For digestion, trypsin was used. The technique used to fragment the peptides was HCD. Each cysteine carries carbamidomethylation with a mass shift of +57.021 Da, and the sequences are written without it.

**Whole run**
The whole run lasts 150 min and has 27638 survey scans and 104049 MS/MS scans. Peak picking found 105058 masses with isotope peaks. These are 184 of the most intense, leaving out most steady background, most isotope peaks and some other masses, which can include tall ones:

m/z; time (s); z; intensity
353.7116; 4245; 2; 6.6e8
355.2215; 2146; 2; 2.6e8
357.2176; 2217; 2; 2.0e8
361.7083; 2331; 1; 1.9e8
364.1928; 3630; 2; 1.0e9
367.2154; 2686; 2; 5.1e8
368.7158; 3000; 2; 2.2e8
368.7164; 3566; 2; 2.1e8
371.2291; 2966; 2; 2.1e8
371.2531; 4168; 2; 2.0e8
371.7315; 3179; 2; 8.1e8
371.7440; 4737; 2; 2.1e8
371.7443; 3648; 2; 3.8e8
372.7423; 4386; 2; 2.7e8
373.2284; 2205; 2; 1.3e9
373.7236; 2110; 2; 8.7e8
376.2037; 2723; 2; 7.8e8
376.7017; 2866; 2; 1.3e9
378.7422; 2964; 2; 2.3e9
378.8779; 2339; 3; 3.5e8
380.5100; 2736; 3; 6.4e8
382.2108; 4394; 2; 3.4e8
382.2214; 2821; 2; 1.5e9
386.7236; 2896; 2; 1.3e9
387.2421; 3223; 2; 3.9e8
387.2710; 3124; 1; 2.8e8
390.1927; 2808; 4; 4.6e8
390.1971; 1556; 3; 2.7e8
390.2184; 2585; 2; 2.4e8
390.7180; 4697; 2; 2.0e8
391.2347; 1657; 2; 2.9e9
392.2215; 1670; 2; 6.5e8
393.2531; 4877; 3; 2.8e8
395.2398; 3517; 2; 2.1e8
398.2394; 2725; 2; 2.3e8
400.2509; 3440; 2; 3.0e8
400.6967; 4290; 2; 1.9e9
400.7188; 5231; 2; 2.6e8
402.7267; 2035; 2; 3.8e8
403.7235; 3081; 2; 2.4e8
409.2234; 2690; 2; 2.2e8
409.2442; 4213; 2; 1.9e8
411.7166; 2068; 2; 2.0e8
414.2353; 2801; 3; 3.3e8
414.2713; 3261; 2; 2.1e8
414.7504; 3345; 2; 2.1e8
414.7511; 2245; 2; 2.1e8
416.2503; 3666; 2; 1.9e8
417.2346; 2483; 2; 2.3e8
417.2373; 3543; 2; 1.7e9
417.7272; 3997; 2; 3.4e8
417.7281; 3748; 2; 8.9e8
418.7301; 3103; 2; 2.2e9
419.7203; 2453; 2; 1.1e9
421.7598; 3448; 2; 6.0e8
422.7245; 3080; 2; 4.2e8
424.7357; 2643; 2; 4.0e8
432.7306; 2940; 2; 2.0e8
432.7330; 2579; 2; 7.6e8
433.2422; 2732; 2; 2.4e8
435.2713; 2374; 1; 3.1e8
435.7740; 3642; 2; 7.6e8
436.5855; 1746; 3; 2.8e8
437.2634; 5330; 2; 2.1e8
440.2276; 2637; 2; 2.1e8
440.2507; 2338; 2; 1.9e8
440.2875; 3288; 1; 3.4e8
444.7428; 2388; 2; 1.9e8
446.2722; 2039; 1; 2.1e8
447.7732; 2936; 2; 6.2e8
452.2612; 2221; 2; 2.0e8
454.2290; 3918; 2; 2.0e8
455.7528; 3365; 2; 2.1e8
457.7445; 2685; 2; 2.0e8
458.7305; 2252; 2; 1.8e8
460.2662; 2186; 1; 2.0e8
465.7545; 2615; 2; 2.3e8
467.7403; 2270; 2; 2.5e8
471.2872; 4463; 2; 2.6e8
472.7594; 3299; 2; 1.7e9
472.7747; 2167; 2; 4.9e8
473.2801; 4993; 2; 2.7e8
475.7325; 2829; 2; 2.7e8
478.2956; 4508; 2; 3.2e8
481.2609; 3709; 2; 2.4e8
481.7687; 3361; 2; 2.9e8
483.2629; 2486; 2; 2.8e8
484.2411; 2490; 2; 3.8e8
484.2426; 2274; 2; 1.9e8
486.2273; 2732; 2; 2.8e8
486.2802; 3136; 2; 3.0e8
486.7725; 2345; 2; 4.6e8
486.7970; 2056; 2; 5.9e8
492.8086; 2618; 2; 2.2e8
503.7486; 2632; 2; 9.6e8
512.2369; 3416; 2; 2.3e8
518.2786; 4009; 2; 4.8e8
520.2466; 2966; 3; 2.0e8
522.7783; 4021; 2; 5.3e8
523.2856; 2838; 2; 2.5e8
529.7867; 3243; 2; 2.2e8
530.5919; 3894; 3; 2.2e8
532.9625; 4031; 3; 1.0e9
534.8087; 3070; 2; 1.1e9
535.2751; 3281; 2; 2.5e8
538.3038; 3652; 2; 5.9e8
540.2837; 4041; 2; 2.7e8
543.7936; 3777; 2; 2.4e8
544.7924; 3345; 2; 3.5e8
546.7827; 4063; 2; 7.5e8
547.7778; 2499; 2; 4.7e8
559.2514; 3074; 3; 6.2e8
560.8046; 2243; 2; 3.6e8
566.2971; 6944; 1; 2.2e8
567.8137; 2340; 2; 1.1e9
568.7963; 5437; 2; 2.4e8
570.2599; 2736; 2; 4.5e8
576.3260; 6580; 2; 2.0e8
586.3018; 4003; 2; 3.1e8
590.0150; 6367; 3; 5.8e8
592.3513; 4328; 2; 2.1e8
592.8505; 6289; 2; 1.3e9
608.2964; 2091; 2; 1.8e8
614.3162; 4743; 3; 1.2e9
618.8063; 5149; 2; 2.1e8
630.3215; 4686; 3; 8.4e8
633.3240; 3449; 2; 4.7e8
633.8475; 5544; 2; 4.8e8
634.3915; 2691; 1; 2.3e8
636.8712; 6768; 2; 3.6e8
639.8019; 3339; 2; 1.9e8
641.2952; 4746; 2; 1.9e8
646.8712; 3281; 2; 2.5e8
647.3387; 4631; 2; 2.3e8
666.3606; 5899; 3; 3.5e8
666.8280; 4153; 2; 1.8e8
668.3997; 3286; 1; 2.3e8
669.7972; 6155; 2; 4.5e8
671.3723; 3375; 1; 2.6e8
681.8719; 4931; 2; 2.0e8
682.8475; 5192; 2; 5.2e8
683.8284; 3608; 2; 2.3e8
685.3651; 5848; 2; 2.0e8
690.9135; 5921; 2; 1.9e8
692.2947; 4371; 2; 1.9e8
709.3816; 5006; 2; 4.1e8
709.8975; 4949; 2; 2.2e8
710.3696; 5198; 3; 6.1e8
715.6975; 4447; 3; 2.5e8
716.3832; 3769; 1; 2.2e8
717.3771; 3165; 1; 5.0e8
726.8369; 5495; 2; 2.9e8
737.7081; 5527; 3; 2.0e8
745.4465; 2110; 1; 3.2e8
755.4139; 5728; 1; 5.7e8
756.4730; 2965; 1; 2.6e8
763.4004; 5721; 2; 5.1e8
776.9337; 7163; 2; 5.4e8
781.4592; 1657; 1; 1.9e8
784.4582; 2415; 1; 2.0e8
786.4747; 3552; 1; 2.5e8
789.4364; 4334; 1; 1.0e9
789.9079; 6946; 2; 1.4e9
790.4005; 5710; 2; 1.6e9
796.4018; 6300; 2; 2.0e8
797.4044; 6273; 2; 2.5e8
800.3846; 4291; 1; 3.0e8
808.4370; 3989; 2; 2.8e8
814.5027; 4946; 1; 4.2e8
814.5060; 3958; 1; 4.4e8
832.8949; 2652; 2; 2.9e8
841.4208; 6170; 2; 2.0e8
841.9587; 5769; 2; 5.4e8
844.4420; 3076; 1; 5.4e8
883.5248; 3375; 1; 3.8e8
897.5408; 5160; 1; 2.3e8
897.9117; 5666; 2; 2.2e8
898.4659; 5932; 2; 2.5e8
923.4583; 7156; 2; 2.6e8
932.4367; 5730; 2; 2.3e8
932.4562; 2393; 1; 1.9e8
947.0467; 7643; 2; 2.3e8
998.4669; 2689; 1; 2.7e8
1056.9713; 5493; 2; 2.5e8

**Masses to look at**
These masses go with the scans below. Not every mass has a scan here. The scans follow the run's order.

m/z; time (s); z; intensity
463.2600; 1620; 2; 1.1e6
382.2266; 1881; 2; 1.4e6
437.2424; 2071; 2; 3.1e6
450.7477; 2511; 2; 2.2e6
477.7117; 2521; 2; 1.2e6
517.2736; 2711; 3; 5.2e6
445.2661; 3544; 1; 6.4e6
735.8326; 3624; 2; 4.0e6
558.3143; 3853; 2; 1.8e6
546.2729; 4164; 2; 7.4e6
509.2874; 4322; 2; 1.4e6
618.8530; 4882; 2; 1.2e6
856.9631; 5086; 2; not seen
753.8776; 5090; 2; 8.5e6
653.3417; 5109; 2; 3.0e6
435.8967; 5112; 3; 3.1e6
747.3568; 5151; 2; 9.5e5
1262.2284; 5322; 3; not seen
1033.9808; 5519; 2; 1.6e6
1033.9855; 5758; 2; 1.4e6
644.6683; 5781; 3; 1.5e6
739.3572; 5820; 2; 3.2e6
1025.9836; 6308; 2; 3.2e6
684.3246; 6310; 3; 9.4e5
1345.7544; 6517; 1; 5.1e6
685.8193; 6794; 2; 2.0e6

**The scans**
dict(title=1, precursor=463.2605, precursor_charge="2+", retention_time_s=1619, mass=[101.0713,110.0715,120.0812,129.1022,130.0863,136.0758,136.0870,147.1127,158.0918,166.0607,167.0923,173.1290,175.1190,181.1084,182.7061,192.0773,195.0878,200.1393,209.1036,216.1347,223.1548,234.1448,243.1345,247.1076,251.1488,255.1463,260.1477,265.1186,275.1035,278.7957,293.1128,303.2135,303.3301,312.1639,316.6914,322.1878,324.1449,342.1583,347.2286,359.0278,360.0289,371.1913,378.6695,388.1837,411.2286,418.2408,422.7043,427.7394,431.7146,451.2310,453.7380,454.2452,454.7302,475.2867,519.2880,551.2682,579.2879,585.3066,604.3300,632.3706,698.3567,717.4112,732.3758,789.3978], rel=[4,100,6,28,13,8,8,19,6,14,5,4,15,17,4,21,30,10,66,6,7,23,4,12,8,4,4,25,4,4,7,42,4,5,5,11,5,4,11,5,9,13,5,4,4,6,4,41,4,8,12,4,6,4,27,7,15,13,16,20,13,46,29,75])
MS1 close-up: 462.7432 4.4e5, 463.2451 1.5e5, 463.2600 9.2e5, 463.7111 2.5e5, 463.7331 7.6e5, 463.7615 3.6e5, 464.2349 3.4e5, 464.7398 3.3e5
Matches:
1) AHIEQLSK [secure, 99%]
Fragment ions: 147.11 is y1+ | 234.14 is y2+ | 347.23 is y3+ | 475.29 is y4+ | 604.33 is y5+ | 717.41 is y6+ | 427.74 is y7++ | 209.10 is b2+ | 322.19 is b3+ | 451.23 is b4+ | 579.29 is b5+ | 129.10 is y1-H2O+ | 130.09 is y1-NH3+ | 216.13 is y2-H2O+ | 181.11 is a2+ | 223.15 is HI-CO internal | 243.13 is IE internal | 251.15 is HI internal | 371.19 is IEQ internal | 101.07 is immonium Q | 110.07 is immonium H

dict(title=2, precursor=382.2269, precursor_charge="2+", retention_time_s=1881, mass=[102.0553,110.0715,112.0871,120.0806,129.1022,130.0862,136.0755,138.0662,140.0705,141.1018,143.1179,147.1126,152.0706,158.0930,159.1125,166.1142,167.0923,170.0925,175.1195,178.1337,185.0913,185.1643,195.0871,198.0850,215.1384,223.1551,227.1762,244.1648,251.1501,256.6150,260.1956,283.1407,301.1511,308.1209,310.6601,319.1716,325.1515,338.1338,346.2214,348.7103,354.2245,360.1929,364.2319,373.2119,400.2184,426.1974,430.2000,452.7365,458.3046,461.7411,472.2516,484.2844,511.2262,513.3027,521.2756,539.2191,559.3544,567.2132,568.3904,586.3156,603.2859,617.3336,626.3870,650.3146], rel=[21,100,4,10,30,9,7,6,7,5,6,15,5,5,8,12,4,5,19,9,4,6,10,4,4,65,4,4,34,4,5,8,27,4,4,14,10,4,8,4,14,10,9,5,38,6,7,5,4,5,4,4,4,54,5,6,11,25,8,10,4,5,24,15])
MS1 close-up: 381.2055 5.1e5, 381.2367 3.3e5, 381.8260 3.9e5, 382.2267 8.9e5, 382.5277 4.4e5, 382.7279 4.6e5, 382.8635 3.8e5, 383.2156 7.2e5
Matches: unidentified

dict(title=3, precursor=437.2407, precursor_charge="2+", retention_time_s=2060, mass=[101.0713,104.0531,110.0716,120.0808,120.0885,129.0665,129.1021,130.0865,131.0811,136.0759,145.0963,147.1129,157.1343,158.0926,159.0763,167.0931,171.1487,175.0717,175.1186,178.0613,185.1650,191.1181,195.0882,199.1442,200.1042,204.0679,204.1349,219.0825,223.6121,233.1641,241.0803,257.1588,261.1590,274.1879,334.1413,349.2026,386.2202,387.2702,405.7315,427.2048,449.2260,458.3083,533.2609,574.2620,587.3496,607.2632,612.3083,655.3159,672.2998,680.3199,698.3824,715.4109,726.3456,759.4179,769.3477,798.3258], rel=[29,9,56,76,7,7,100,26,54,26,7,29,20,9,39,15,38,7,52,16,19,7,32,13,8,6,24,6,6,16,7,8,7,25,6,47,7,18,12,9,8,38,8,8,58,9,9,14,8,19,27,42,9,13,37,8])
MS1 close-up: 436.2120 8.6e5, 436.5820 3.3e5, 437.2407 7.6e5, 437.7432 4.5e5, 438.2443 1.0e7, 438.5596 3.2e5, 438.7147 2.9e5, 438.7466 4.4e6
Matches:
1) SAQEAIVR [secure, 99%]
Fragment ions: 175.12 is y1+ | 274.19 is y2+ | 387.27 is y3+ | 458.31 is y4+ | 587.35 is y5+ | 715.41 is y6+ | 159.08 is b2+ | 158.09 is y1-NH3+ | 257.16 is y2-NH3+ | 698.38 is y6-NH3+ | 349.20 is y6-H2O++ | 131.08 is a2+ | 101.07 is immonium Q

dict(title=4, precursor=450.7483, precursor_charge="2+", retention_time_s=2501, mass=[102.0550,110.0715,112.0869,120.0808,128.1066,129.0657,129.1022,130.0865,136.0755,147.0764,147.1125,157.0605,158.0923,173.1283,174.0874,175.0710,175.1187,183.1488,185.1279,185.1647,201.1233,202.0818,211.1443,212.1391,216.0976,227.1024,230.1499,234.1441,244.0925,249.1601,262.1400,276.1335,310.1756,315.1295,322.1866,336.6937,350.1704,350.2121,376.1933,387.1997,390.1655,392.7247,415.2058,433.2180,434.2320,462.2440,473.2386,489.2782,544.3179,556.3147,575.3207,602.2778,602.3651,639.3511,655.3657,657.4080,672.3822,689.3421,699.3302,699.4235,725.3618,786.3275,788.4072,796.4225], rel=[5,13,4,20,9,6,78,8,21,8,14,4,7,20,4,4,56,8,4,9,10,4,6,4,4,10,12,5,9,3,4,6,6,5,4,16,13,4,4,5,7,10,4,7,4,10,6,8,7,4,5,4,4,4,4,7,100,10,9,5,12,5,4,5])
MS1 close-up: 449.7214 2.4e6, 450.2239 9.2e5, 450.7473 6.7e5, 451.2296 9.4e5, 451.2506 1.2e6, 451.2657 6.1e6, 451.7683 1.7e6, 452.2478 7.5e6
Matches:
1) NSPLLSNR [probable, 90%]
Fragment ions: 175.12 is y1+ | 376.19 is y3+ | 489.28 is y4+ | 602.37 is y5+ | 699.42 is y6+ | 350.21 is y6++ | 202.08 is b2+ | 158.09 is y1-NH3+ | 174.09 is a2+ | 112.09 is immonium R-NH3

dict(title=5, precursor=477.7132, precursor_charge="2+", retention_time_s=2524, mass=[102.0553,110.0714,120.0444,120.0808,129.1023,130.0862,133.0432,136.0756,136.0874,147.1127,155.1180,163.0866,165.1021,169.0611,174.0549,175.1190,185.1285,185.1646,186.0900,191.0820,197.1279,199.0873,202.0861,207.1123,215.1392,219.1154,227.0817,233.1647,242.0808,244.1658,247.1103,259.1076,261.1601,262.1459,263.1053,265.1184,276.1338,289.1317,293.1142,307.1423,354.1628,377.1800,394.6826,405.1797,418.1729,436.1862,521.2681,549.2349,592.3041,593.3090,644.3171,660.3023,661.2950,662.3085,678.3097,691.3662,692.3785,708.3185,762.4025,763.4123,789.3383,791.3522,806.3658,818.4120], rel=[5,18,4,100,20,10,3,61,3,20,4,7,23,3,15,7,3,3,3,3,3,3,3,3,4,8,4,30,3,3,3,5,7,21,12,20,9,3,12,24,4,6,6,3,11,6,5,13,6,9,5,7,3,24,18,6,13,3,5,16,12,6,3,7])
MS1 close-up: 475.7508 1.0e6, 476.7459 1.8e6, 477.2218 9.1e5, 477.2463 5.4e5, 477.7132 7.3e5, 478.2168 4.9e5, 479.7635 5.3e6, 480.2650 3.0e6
Matches:
1) YEIGDDSR [secure, 99%]
Fragment ions: 175.12 is y1+ | 262.15 is y2+ | 377.18 is y3+ | 549.23 is y5+ | 662.31 is y6+ | 791.35 is y7+ | 293.11 is b2+ | 265.12 is a2+ | 102.06 is immonium E | 136.08 is immonium Y

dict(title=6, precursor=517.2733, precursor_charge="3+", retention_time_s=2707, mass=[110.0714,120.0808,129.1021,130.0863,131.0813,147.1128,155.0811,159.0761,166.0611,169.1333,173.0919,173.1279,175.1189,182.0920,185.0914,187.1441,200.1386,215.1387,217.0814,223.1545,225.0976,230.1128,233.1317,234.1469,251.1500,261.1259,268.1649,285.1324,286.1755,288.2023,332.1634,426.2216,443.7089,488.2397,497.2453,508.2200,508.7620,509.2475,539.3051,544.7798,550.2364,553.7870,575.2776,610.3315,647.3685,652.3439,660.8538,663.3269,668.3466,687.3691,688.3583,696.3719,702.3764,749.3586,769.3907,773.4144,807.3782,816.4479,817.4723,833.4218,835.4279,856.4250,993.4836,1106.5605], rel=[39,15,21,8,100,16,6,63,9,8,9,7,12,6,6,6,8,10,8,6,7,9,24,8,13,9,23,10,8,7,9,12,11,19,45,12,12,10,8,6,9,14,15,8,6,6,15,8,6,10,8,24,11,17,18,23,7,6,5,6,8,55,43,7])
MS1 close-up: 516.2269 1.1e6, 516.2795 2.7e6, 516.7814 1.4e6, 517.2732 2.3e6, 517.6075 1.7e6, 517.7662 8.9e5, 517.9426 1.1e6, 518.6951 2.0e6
Matches:
1) SAATLIHSTELHNR [secure, 99%]
Fragment ions: 175.12 is y1+ | 426.22 is y3+ | 539.31 is y4+ | 668.35 is y5+ | 769.39 is y6+ | 856.43 is y7+ | 993.48 is y8+ | 497.25 is y8++ | 1106.56 is y9+ | 553.79 is y9++ | 610.33 is y10++ | 660.85 is y11++ | 696.37 is y12++ | 159.08 is b2+ | 230.11 is b3+ | 488.24 is y8-H2O++ | 544.78 is y9-H2O++ | 652.34 is y11-NH3++ | 687.37 is y12-H2O++ | 131.08 is a2+ | 155.08 is AT-H2O internal | 173.09 is AT internal | 187.14 is TL-CO internal | 215.14 is TL internal | 223.15 is IH-CO internal | 225.10 is HS internal | 251.15 is IH internal | 268.16 is ATL-H2O internal | 286.18 is ATL internal | 110.07 is immonium H

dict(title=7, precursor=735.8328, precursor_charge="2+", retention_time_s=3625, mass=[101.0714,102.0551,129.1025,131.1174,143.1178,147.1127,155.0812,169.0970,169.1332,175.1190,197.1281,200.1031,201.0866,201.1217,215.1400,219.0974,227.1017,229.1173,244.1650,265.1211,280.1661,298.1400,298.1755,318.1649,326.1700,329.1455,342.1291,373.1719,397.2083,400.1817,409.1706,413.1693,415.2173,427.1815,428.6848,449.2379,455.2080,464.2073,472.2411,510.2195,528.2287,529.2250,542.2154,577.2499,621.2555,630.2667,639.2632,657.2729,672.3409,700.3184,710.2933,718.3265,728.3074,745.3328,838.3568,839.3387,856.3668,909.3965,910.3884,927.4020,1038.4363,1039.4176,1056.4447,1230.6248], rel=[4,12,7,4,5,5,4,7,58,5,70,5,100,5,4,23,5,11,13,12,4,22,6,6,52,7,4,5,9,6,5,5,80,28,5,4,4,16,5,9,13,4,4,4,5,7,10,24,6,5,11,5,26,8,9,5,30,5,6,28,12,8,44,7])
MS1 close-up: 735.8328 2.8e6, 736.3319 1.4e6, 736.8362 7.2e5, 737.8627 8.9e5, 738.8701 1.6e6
Matches:
1) PAEETEAQAEPVEA [secure, 99%]
Fragment ions: 219.10 is y2+ | 318.16 is y3+ | 415.22 is y4+ | 169.10 is b2+ | 298.14 is b3+ | 427.18 is b4+ | 528.23 is b5+ | 657.27 is b6+ | 728.31 is b7+ | 856.37 is b8+ | 927.40 is b9+ | 1056.44 is b10+ | 201.09 is y2-H2O+ | 397.21 is y4-H2O+ | 409.17 is b4-H2O+ | 510.22 is b5-H2O+ | 639.26 is b6-H2O+ | 710.29 is b7-H2O+ | 838.36 is b8-H2O+ | 839.34 is b8-NH3+ | 909.40 is b9-H2O+ | 1038.44 is b10-H2O+ | 1039.42 is b10-NH3+ | 700.32 is a7+ | 169.13 is PV-CO internal | 197.13 is PV internal | 200.10 is AQ internal | 201.12 is VE-CO internal | 227.10 is EP internal | 229.12 is VE internal | 326.17 is EPV internal | 329.15 is EAQ internal | 400.18 is EAQA internal | 101.07 is immonium Q | 102.06 is immonium E

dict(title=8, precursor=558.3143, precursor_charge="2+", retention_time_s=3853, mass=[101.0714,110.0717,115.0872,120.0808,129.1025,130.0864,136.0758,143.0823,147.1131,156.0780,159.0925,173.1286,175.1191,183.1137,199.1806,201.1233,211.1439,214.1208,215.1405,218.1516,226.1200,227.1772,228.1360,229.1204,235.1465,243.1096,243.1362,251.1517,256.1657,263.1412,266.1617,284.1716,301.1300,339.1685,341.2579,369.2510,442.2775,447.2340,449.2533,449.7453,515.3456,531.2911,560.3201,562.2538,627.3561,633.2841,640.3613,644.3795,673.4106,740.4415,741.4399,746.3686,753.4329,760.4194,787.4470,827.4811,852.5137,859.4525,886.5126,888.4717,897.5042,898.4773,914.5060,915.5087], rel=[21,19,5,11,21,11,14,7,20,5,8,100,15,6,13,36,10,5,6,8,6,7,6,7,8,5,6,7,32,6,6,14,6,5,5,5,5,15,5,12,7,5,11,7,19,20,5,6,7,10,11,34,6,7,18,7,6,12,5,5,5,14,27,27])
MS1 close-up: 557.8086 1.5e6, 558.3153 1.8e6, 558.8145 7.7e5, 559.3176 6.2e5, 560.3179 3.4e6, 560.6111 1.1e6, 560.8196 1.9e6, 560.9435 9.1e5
Matches:
1) SLQNLLYHK [secure, 99%]
Fragment ions: 147.11 is y1+ | 284.17 is y2+ | 447.23 is y3+ | 560.32 is y4+ | 673.41 is y5+ | 787.45 is y6+ | 915.51 is y7+ | 201.12 is b2+ | 129.10 is y1-H2O+ | 130.09 is y1-NH3+ | 266.16 is y2-H2O+ | 898.48 is y7-NH3+ | 449.75 is y7-NH3++ | 183.11 is b2-H2O+ | 173.13 is a2+ | 199.18 is LL-CO internal | 227.18 is LL internal | 228.14 is NL internal | 243.11 is QN internal | 301.13 is YH internal | 101.07 is immonium Q | 110.07 is immonium H | 136.08 is immonium Y

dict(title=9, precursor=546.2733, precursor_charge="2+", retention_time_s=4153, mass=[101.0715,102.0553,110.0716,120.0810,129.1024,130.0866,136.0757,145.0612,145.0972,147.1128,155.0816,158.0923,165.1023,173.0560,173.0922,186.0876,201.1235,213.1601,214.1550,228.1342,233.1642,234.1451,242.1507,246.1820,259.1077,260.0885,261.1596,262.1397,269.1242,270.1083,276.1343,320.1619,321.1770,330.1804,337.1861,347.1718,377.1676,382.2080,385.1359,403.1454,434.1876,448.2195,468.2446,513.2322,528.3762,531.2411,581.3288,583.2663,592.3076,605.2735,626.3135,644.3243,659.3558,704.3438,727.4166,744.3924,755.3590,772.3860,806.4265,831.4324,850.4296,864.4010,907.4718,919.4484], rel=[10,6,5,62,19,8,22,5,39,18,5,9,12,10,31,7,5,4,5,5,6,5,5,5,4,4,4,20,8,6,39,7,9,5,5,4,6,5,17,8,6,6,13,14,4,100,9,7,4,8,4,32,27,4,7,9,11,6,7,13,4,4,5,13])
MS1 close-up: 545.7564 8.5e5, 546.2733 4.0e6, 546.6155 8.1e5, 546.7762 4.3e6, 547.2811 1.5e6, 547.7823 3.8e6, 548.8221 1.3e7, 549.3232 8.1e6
Matches:
1) TAFQIPGDDK [secure, 99%]
Fragment ions: 147.11 is y1+ | 262.14 is y2+ | 377.17 is y3+ | 434.19 is y4+ | 531.24 is y5+ | 644.32 is y6+ | 772.39 is y7+ | 919.45 is y8+ | 173.09 is b2+ | 320.16 is b3+ | 448.22 is b4+ | 129.10 is y1-H2O+ | 130.09 is y1-NH3+ | 513.23 is y5-H2O+ | 626.31 is y6-H2O+ | 755.36 is y7-NH3+ | 155.08 is b2-H2O+ | 145.10 is a2+ | 214.16 is QI-CO internal | 242.15 is QI internal | 270.11 is PGD internal | 276.13 is FQ internal | 347.17 is AFQ internal | 385.14 is PGDD internal | 101.07 is immonium Q | 120.08 is immonium F
Another precursor seems to contribute: DGSSYIFSSK (2+, m/z 545.76): 173.06 is b2+ | 234.15 is y2+ | 260.09 is b3+ | 321.18 is y3+ | 468.24 is y4+ | 581.33 is y5+ | 744.39 is y6+

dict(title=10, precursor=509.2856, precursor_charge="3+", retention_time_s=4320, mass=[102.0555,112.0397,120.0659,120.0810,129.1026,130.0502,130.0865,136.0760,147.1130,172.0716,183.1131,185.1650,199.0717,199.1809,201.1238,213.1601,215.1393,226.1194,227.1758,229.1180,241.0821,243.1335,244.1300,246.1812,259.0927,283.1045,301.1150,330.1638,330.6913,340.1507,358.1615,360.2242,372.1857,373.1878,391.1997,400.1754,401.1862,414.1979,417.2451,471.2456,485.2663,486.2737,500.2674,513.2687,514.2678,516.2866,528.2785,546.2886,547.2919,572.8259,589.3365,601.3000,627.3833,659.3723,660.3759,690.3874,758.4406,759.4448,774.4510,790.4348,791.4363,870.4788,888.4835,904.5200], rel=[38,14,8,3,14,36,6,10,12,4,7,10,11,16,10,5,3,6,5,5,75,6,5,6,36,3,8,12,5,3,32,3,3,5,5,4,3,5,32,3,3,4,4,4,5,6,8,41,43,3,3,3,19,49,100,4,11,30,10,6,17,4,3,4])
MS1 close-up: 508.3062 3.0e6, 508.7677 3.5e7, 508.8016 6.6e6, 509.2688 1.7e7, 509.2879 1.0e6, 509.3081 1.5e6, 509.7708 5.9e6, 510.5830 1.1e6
Matches: unassigned

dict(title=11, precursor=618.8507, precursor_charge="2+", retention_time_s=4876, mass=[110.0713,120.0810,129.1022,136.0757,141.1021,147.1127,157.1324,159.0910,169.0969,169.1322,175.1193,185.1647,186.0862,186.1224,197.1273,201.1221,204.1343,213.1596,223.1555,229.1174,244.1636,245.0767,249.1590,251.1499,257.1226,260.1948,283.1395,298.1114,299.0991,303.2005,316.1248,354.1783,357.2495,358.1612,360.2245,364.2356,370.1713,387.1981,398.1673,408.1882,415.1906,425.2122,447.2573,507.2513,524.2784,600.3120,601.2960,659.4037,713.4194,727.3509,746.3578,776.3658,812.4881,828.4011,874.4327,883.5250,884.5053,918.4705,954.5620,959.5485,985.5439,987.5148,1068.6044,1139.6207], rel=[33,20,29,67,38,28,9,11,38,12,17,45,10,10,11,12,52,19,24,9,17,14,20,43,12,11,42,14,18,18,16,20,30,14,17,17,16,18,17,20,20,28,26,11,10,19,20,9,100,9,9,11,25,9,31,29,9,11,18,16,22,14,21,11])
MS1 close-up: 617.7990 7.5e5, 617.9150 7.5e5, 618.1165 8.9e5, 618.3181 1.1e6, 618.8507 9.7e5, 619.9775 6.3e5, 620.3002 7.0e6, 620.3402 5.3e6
Matches:
1) PANAAVPASTPLK [secure, 99%]
Fragment ions: 147.11 is y1+ | 260.19 is y2+ | 357.25 is y3+ | 713.42 is y7+ | 812.49 is y8+ | 883.53 is y9+ | 954.56 is y10+ | 1068.60 is y11+ | 169.10 is b2+ | 283.14 is b3+ | 354.18 is b4+ | 425.21 is b5+ | 524.28 is b6+ | 129.10 is y1-H2O+ | 408.19 is b5-NH3+ | 507.25 is b6-NH3+ | 141.10 is a2+ | 257.12 is ANA internal

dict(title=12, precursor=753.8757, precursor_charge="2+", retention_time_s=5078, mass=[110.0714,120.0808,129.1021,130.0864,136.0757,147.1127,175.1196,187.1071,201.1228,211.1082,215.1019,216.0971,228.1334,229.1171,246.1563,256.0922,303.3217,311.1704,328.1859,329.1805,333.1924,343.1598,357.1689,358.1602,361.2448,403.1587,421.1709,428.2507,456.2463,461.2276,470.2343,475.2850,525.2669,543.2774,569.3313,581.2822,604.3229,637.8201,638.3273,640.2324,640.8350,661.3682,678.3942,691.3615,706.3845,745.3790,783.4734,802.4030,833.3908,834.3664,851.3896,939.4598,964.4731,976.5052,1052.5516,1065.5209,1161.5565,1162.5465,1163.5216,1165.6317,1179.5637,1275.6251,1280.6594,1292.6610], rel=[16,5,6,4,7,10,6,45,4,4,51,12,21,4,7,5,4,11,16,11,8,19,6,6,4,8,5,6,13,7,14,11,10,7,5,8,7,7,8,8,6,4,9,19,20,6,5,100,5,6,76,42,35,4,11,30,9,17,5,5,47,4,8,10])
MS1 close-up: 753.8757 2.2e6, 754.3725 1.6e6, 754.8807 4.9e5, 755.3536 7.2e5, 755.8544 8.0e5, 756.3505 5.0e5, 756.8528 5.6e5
Matches:
1) DVINTICSENTLK [secure, 99%]
Fragment ions: 147.11 is y1+ | 361.24 is y3+ | 475.29 is y4+ | 604.32 is y5+ | 691.36 is y6+ | 851.39 is y7+ | 964.47 is y8+ | 1065.52 is y9+ | 1179.56 is y10+ | 1292.66 is y11+ | 215.10 is b2+ | 328.19 is b3+ | 543.28 is b5+ | 129.10 is y1-H2O+ | 130.09 is y1-NH3+ | 833.39 is y7-H2O+ | 834.37 is y7-NH3+ | 1161.56 is y10-H2O+ | 1162.55 is y10-NH3+ | 581.28 is y10-H2O++ | 1275.63 is y11-NH3+ | 637.82 is y11-H2O++ | 525.27 is b5-H2O+ | 187.11 is a2+ | 216.10 is NT internal | 228.13 is IN internal | 311.17 is INT-H2O internal | 329.18 is INT internal | 428.25 is VINT internal | 638.33 is y11-H2O++ isotope

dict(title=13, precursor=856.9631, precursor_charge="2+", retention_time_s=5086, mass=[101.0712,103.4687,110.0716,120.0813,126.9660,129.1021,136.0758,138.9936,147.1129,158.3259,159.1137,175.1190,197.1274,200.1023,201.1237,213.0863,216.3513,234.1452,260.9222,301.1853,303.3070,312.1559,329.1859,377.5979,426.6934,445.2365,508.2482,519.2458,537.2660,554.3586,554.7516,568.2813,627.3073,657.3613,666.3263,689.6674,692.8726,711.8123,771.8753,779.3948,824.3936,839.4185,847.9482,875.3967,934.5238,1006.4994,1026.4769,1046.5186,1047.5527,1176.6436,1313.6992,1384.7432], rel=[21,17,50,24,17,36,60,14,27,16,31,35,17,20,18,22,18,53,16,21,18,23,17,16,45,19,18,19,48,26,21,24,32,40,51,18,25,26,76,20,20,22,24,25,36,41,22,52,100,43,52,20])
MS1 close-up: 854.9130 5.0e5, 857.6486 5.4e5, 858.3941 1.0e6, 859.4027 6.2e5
Matches:
1) ASGIAHEISSTAQLLSK [secure, 99%]
Fragment ions: 147.11 is y1+ | 234.15 is y2+ | 934.52 is y9+ | 1176.64 is y11+ | 1313.70 is y12+ | 657.36 is y12++ | 1384.74 is y13+ | 692.87 is y13++ | 329.19 is b4+ | 666.33 is b7+ | 779.39 is b8+ | 627.31 is b13++ | 129.10 is y1-H2O+ | 301.19 is a4+ | 847.95 is prec-H2O++ | 101.07 is immonium Q | 110.07 is immonium H

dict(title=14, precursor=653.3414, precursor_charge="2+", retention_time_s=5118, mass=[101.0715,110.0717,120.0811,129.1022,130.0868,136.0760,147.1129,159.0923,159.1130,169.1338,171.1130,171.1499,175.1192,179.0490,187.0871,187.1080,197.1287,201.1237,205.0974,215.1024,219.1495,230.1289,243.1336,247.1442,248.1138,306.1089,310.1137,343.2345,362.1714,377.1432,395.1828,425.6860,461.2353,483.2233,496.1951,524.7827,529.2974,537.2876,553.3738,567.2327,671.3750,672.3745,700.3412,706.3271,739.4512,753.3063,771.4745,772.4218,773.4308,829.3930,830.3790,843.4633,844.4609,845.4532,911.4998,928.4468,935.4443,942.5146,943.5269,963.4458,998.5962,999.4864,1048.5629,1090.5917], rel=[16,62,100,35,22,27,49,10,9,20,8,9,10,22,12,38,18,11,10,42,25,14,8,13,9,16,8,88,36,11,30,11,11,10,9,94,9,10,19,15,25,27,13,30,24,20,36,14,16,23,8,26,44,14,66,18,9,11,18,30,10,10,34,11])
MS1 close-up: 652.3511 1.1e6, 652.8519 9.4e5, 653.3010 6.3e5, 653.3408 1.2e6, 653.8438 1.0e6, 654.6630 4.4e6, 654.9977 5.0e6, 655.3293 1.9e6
Matches:
1) AWHGDWPLPVK [secure, 99%]
Fragment ions: 147.11 is y1+ | 343.23 is y3+ | 553.37 is y5+ | 739.45 is y6+ | 911.50 is y8+ | 1048.56 is y9+ | 524.78 is y9++ | 395.18 is b3+ | 567.23 is b5+ | 753.31 is b6+ | 425.69 is b7++ | 963.45 is b8+ | 129.10 is y1-H2O+ | 130.09 is y1-NH3+ | 230.13 is a2+ | 310.11 is HGD internal | 496.20 is WHGD internal | 110.07 is immonium H | 159.09 is immonium W

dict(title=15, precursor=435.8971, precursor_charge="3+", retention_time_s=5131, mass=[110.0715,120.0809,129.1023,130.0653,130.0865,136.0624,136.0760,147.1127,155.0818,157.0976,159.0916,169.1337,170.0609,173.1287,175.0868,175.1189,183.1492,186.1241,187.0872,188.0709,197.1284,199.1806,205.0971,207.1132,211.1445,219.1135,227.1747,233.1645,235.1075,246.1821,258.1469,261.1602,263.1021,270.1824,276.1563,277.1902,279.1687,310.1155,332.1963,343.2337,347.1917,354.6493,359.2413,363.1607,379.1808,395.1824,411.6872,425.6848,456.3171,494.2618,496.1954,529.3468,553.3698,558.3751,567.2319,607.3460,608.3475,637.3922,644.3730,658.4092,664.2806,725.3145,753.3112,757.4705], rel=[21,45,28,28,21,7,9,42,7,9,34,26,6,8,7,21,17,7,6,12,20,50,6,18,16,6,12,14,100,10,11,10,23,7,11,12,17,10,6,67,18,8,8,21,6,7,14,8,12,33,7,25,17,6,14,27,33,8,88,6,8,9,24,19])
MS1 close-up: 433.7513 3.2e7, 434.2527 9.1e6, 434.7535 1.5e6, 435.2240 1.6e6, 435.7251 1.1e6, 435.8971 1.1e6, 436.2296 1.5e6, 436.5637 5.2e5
Same neutral mass as scan 14, in a different charge state and at about the same time. The peaks in common include scan 14's b3+, b5+, b6+, b7++, y1+, y3+ and y5+.
Matches:
1) AWHGDWPLPVK [secure, 99%]
Fragment ions: 147.11 is y1+ | 246.18 is y2+ | 343.23 is y3+ | 456.32 is y4+ | 553.37 is y5+ | 277.19 is y5++ | 395.18 is b3+ | 567.23 is b5+ | 753.31 is b6+ | 425.68 is b7++ | 129.10 is y1-H2O+ | 130.09 is y1-NH3+ | 725.31 is a6+ | 310.12 is HGD internal | 496.20 is WHGD internal | 110.07 is immonium H | 159.09 is immonium W

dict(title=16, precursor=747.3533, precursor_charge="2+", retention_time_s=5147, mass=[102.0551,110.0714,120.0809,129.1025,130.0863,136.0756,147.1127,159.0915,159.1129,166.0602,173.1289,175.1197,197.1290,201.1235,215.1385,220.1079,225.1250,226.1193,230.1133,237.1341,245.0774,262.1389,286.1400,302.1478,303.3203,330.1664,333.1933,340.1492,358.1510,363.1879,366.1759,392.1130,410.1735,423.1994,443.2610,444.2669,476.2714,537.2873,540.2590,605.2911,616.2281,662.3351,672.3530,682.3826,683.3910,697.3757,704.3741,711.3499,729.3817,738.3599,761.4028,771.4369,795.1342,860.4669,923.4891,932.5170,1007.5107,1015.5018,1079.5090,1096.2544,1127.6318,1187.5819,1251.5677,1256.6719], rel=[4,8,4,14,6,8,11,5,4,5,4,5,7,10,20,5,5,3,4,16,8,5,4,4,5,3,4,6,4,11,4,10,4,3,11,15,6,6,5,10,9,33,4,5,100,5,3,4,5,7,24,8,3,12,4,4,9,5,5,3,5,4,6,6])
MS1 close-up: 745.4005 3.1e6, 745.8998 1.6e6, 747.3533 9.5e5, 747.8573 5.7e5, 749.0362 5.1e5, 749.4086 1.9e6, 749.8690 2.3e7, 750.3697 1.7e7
Matches:
1) ELDEM(+15.99)VVGEITDK [secure, 99%]
Fragment ions: 147.11 is y1+ | 262.14 is y2+ | 363.19 is y3+ | 476.27 is y4+ | 662.34 is y6+ | 761.40 is y7+ | 860.47 is y8+ | 1007.51 is y9+ | 1251.57 is y11+ | 129.10 is y1-H2O+ | 130.09 is y1-NH3+ | 1187.58 is y11-CH4SO+ | 225.13 is b2-H2O+ | 340.15 is b3-H2O+ | 616.23 is b5-H2O+ | 102.06 is a1+ | 215.14 is a2+ | 330.17 is a3+ | 738.36 is prec-H2O++ | 286.14 is VGE internal | 392.11 is DEM(+15.99) internal

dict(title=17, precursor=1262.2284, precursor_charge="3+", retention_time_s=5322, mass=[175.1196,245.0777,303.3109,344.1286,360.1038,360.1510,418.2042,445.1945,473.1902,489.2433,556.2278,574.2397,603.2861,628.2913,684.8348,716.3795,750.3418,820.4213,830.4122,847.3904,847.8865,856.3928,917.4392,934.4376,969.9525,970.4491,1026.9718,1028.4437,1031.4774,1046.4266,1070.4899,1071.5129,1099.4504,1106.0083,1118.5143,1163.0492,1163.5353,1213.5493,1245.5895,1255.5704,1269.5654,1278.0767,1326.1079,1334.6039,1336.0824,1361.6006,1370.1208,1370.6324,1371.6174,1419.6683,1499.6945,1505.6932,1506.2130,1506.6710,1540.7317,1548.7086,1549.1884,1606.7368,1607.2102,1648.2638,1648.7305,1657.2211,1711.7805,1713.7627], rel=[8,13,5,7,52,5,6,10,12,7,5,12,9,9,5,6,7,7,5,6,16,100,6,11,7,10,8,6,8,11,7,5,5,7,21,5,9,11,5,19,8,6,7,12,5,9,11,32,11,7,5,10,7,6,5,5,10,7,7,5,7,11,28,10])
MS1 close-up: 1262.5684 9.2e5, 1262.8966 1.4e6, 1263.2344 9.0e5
Matches:
1) DEDITDSGNVANQTNASNAGVPDMLHSNSNLNANER [secure, 99%]
Fragment ions: 175.12 is y1+ | 418.20 is y3+ | 489.24 is y4+ | 603.29 is y5+ | 716.38 is y6+ | 830.41 is y7+ | 917.44 is y8+ | 1031.48 is y9+ | 1118.51 is y10+ | 1255.57 is y11+ | 628.29 is y11++ | 684.83 is y12++ | 1499.69 is y13+ | 750.34 is y13++ | 1711.78 is y15+ | 856.39 is y15++ | 934.44 is y17++ | 969.95 is y18++ | 1026.97 is y19++ | 1070.49 is y20++ | 1106.01 is y21++ | 1163.05 is y22++ | 1213.55 is y23++ | 1334.60 is y25++ | 1370.12 is y26++ | 1419.67 is y27++ | 1548.71 is y30++ | 245.08 is b2+ | 360.10 is b3+ | 473.19 is b4+ | 574.24 is b5+ | 1046.43 is b10+ | 1648.73 is b32++ | 847.39 is y15-H2O++ | 847.89 is y15-NH3++ | 1326.11 is y25-NH3++ | 1361.60 is y26-NH3++ | 1648.26 is y32-NH3++ | 556.23 is b5-H2O+ | 1099.45 is b11-H2O+ | 445.19 is a4+ | 344.13 is PDM internal | 970.45 is y18++ isotope | 1370.63 is y26++ isotope

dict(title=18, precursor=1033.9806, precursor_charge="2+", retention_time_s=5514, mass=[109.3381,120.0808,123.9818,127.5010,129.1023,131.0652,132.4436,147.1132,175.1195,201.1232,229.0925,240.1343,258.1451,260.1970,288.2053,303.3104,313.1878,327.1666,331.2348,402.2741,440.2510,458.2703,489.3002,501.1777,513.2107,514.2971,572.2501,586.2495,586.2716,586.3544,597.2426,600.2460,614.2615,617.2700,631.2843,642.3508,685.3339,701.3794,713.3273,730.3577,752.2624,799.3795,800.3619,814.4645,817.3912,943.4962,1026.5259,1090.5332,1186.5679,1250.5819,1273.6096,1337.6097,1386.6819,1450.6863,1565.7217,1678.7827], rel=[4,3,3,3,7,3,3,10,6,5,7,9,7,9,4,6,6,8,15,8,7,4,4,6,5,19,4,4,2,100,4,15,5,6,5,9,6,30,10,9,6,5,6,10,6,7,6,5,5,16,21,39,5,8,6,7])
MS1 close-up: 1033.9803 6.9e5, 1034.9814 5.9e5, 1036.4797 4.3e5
Matches:
1) VTGMNNLSCM(+15.99)EIDPSAALK [secure, 99%]
Fragment ions: 147.11 is y1+ | 260.20 is y2+ | 331.23 is y3+ | 402.27 is y4+ | 489.30 is y5+ | 586.35 is y6+ | 701.38 is y7+ | 814.46 is y8+ | 943.50 is y9+ | 1090.53 is y10+ | 1250.58 is y11+ | 1337.61 is y12+ | 1450.69 is y13+ | 1678.78 is y15+ | 201.12 is b2+ | 258.15 is b3+ | 617.27 is b6+ | 730.36 is b7+ | 817.39 is b8+ | 129.10 is y1-H2O+ | 1273.61 is y12-CH4SO+ | 240.13 is b3-H2O+ | 600.25 is b6-NH3+ | 713.33 is b7-NH3+ | 799.38 is b8-H2O+ | 800.36 is b8-NH3+ | 229.09 is NN internal | 327.17 is PSAA internal | 440.25 is PSAAL internal

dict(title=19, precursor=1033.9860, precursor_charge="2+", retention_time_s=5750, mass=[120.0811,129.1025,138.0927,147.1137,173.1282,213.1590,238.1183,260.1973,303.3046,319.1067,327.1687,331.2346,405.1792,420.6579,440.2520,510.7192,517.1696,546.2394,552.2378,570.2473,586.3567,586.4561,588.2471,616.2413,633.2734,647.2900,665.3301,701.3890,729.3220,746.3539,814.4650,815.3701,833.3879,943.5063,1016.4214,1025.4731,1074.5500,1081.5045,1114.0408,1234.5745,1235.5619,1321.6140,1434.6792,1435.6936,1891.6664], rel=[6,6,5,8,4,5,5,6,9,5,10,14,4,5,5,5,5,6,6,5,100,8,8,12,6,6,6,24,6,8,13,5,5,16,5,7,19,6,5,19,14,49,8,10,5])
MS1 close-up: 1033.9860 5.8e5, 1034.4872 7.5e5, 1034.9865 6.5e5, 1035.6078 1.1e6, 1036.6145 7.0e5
The same precursor as scan 18, but 4 min later. A modification may sit on another residue here, which would move the fragments between the two sites. Recurring here: that scan's y1+, y2+, y3+, y6+, y7+, y8+ and y9+.
Matches:
1) VTGM(+15.99)NNLSCMEIDPSAALK [secure, 99%]
Fragment ions: 147.11 is y1+ | 260.20 is y2+ | 331.23 is y3+ | 586.36 is y6+ | 701.39 is y7+ | 814.47 is y8+ | 943.51 is y9+ | 1074.55 is y10+ | 1234.57 is y11+ | 1321.61 is y12+ | 1434.68 is y13+ | 405.18 is b4+ | 633.27 is b6+ | 746.35 is b7+ | 833.39 is b8+ | 129.10 is y1-H2O+ | 616.24 is b6-NH3+ | 729.32 is b7-NH3+ | 815.37 is b8-H2O+ | 173.13 is a2+ | 1025.47 is prec-NH3++ | 319.11 is GM(+15.99)N internal | 327.17 is PSAA internal | 440.25 is PSAAL internal | 1435.69 is y13+ isotope

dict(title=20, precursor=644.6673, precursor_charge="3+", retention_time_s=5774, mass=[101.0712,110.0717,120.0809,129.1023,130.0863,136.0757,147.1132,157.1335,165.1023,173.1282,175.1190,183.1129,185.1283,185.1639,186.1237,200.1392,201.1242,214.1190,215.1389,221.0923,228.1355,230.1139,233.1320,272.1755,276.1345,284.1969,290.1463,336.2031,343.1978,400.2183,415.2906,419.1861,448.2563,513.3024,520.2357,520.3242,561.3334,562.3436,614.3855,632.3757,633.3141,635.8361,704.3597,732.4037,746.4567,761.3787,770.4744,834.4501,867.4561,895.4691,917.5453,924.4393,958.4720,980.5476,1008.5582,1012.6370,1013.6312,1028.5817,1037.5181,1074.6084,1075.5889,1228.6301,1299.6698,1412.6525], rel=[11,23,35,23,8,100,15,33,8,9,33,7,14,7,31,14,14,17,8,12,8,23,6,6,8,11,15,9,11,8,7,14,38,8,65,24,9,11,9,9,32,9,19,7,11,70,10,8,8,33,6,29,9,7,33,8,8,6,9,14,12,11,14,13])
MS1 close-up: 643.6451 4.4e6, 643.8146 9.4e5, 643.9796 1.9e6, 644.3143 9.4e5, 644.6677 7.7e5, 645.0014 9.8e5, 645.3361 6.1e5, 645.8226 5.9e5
Matches:
1) AIVVHPDYLYGAITEDR [secure, 99%]
Fragment ions: 175.12 is y1+ | 290.15 is y2+ | 419.19 is y3+ | 520.24 is y4+ | 633.31 is y5+ | 704.36 is y6+ | 761.38 is y7+ | 924.44 is y8+ | 1037.52 is y9+ | 1412.65 is y12+ | 185.13 is b2+ | 284.20 is b3+ | 520.32 is b5+ | 732.40 is b7+ | 895.47 is b8+ | 1008.56 is b9+ | 1228.63 is b11+ | 1299.67 is b12+ | 157.13 is a2+ | 215.14 is IT internal | 221.09 is YG internal | 336.20 is VVH internal | 343.20 is GAIT internal | 110.07 is immonium H | 136.08 is immonium Y

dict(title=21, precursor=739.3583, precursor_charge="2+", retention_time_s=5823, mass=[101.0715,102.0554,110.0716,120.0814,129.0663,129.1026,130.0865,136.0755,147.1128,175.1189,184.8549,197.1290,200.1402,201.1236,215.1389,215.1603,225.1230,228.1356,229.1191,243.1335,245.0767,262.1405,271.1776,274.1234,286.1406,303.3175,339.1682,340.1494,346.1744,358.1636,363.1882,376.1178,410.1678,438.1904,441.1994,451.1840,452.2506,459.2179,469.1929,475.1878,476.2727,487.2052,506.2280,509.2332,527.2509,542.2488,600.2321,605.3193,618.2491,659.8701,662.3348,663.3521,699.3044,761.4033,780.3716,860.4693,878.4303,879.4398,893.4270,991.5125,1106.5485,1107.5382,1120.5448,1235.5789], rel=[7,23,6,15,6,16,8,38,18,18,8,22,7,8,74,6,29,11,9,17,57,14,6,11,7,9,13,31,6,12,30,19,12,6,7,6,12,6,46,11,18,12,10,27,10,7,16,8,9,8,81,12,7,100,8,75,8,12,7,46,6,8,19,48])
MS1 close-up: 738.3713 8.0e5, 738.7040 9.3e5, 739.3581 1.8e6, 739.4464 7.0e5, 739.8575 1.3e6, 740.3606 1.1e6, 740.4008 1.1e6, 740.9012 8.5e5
Against scan 16, this peptide measures about 15.99 Da lighter. Recurring here: scan 16's y1+, y2+, y3+, y4+, y6+, y7+ and y8+. Shifted by that mass: scan 16's y9+ to 991.51, y11+ to 1235.58.
Matches:
1) ELDEMVVGEITDK [secure, 99%]
Fragment ions: 147.11 is y1+ | 262.14 is y2+ | 363.19 is y3+ | 476.27 is y4+ | 605.32 is y5+ | 662.33 is y6+ | 761.40 is y7+ | 860.47 is y8+ | 991.51 is y9+ | 1120.54 is y10+ | 1235.58 is y11+ | 243.13 is b2+ | 358.16 is b3+ | 487.21 is b4+ | 618.25 is b5+ | 129.10 is y1-H2O+ | 130.09 is y1-NH3+ | 225.12 is b2-H2O+ | 340.15 is b3-H2O+ | 469.19 is b4-H2O+ | 600.23 is b5-H2O+ | 699.30 is b6-H2O+ | 102.06 is a1+ | 215.14 is a2+ | 201.12 is LD-CO internal | 229.12 is LD internal | 245.08 is DE internal | 286.14 is VGE internal | 376.12 is DEM internal | 475.19 is DEMV internal

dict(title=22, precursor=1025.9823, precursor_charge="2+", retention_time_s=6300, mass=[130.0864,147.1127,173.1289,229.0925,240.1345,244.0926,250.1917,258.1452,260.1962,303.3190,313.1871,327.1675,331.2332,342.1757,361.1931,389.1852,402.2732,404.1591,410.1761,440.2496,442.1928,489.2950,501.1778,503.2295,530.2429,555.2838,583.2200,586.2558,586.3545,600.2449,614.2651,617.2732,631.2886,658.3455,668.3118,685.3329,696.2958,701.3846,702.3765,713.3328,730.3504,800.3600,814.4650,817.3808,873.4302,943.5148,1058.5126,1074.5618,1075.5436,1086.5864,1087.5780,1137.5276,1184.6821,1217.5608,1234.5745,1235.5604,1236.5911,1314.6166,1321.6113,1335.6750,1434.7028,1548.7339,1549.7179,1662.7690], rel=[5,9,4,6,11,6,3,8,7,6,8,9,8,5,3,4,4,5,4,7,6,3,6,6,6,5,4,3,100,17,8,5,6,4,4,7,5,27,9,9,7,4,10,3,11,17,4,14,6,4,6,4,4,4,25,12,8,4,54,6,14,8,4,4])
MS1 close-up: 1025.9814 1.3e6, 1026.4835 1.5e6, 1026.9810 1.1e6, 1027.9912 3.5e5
Relative to scan 18, the neutral mass is about 16.00 Da lighter. Shared peaks include that scan's y2+, y3+, y4+, y5+, y6+, y7+, y8+ and y9+. Shifted by that mass: that scan's y11+ to 1234.57, y12+ to 1321.61, y13+ to 1434.70, y15+ to 1662.77.
Matches:
1) VTGMNNLSCMEIDPSAALK [secure, 99%]
Fragment ions: 147.11 is y1+ | 260.20 is y2+ | 331.23 is y3+ | 402.27 is y4+ | 489.30 is y5+ | 586.35 is y6+ | 701.38 is y7+ | 814.47 is y8+ | 943.51 is y9+ | 1074.56 is y10+ | 1234.57 is y11+ | 1321.61 is y12+ | 1434.70 is y13+ | 1548.73 is y14+ | 1662.77 is y15+ | 258.15 is b3+ | 389.19 is b4+ | 503.23 is b5+ | 617.27 is b6+ | 730.35 is b7+ | 817.38 is b8+ | 130.09 is y1-NH3+ | 1217.56 is y11-NH3+ | 240.13 is b3-H2O+ | 600.24 is b6-NH3+ | 713.33 is b7-NH3+ | 800.36 is b8-NH3+ | 173.13 is a2+ | 361.19 is a4+ | 229.09 is NN internal | 327.17 is PSAA internal | 342.18 is NNL internal | 404.16 is TGMN internal | 440.25 is PSAAL internal

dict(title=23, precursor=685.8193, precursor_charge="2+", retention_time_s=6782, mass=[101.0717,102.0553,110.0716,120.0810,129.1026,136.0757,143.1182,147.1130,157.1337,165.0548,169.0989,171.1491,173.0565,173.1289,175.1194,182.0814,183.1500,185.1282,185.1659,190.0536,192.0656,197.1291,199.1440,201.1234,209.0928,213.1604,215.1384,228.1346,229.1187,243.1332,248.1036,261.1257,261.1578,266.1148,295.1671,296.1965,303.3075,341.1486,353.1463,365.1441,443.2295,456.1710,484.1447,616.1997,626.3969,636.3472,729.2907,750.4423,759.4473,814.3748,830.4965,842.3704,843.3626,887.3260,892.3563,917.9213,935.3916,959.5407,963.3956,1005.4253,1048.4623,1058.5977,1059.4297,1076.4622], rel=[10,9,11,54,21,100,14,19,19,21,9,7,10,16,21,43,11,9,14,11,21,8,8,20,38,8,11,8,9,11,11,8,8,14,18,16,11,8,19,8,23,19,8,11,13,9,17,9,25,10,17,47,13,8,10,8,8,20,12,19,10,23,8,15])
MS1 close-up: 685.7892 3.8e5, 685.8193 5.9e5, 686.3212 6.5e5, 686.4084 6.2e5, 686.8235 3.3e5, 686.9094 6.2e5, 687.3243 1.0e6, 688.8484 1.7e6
Matches:
1) LPENDCLYAIY [secure, 99%]
Fragment ions: 182.08 is y1+ | 295.17 is y2+ | 729.29 is b6+ | 842.37 is b7+ | 1005.43 is b8+ | 1076.46 is b9+ | 1059.43 is b9-NH3+ | 183.15 is a2+ | 814.37 is a7+ | 341.15 is PEN internal | 456.17 is PEND internal | 616.20 is PENDC internal | 102.06 is immonium E | 136.08 is immonium Y

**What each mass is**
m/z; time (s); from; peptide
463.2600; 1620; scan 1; AHIEQLSK
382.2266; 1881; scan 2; unknown
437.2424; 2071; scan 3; SAQEAIVR
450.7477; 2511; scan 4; NSPLLSNR
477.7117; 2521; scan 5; YEIGDDSR
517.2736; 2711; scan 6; SAATLIHSTELHNR
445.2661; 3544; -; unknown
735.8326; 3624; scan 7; PAEETEAQAEPVEA
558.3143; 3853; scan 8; SLQNLLYHK
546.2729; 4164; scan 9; TAFQIPGDDK
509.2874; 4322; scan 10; unknown
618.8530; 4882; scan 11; PANAAVPASTPLK
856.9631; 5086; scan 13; ASGIAHEISSTAQLLSK
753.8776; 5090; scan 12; DVINTICSENTLK
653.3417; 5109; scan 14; AWHGDWPLPVK
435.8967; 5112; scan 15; AWHGDWPLPVK
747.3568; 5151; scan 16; ELDEM(+15.99)VVGEITDK
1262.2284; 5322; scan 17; DEDITDSGNVANQTNASNAGVPDMLHSNSNLNANER
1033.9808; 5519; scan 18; VTGMNNLSCM(+15.99)EIDPSAALK
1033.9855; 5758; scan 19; VTGM(+15.99)NNLSCMEIDPSAALK
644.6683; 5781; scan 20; AIVVHPDYLYGAITEDR
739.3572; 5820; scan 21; ELDEMVVGEITDK
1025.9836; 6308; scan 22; VTGMNNLSCMEIDPSAALK
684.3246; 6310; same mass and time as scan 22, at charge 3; VTGMNNLSCMEIDPSAALK
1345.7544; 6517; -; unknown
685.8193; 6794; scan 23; LPENDCLYAIY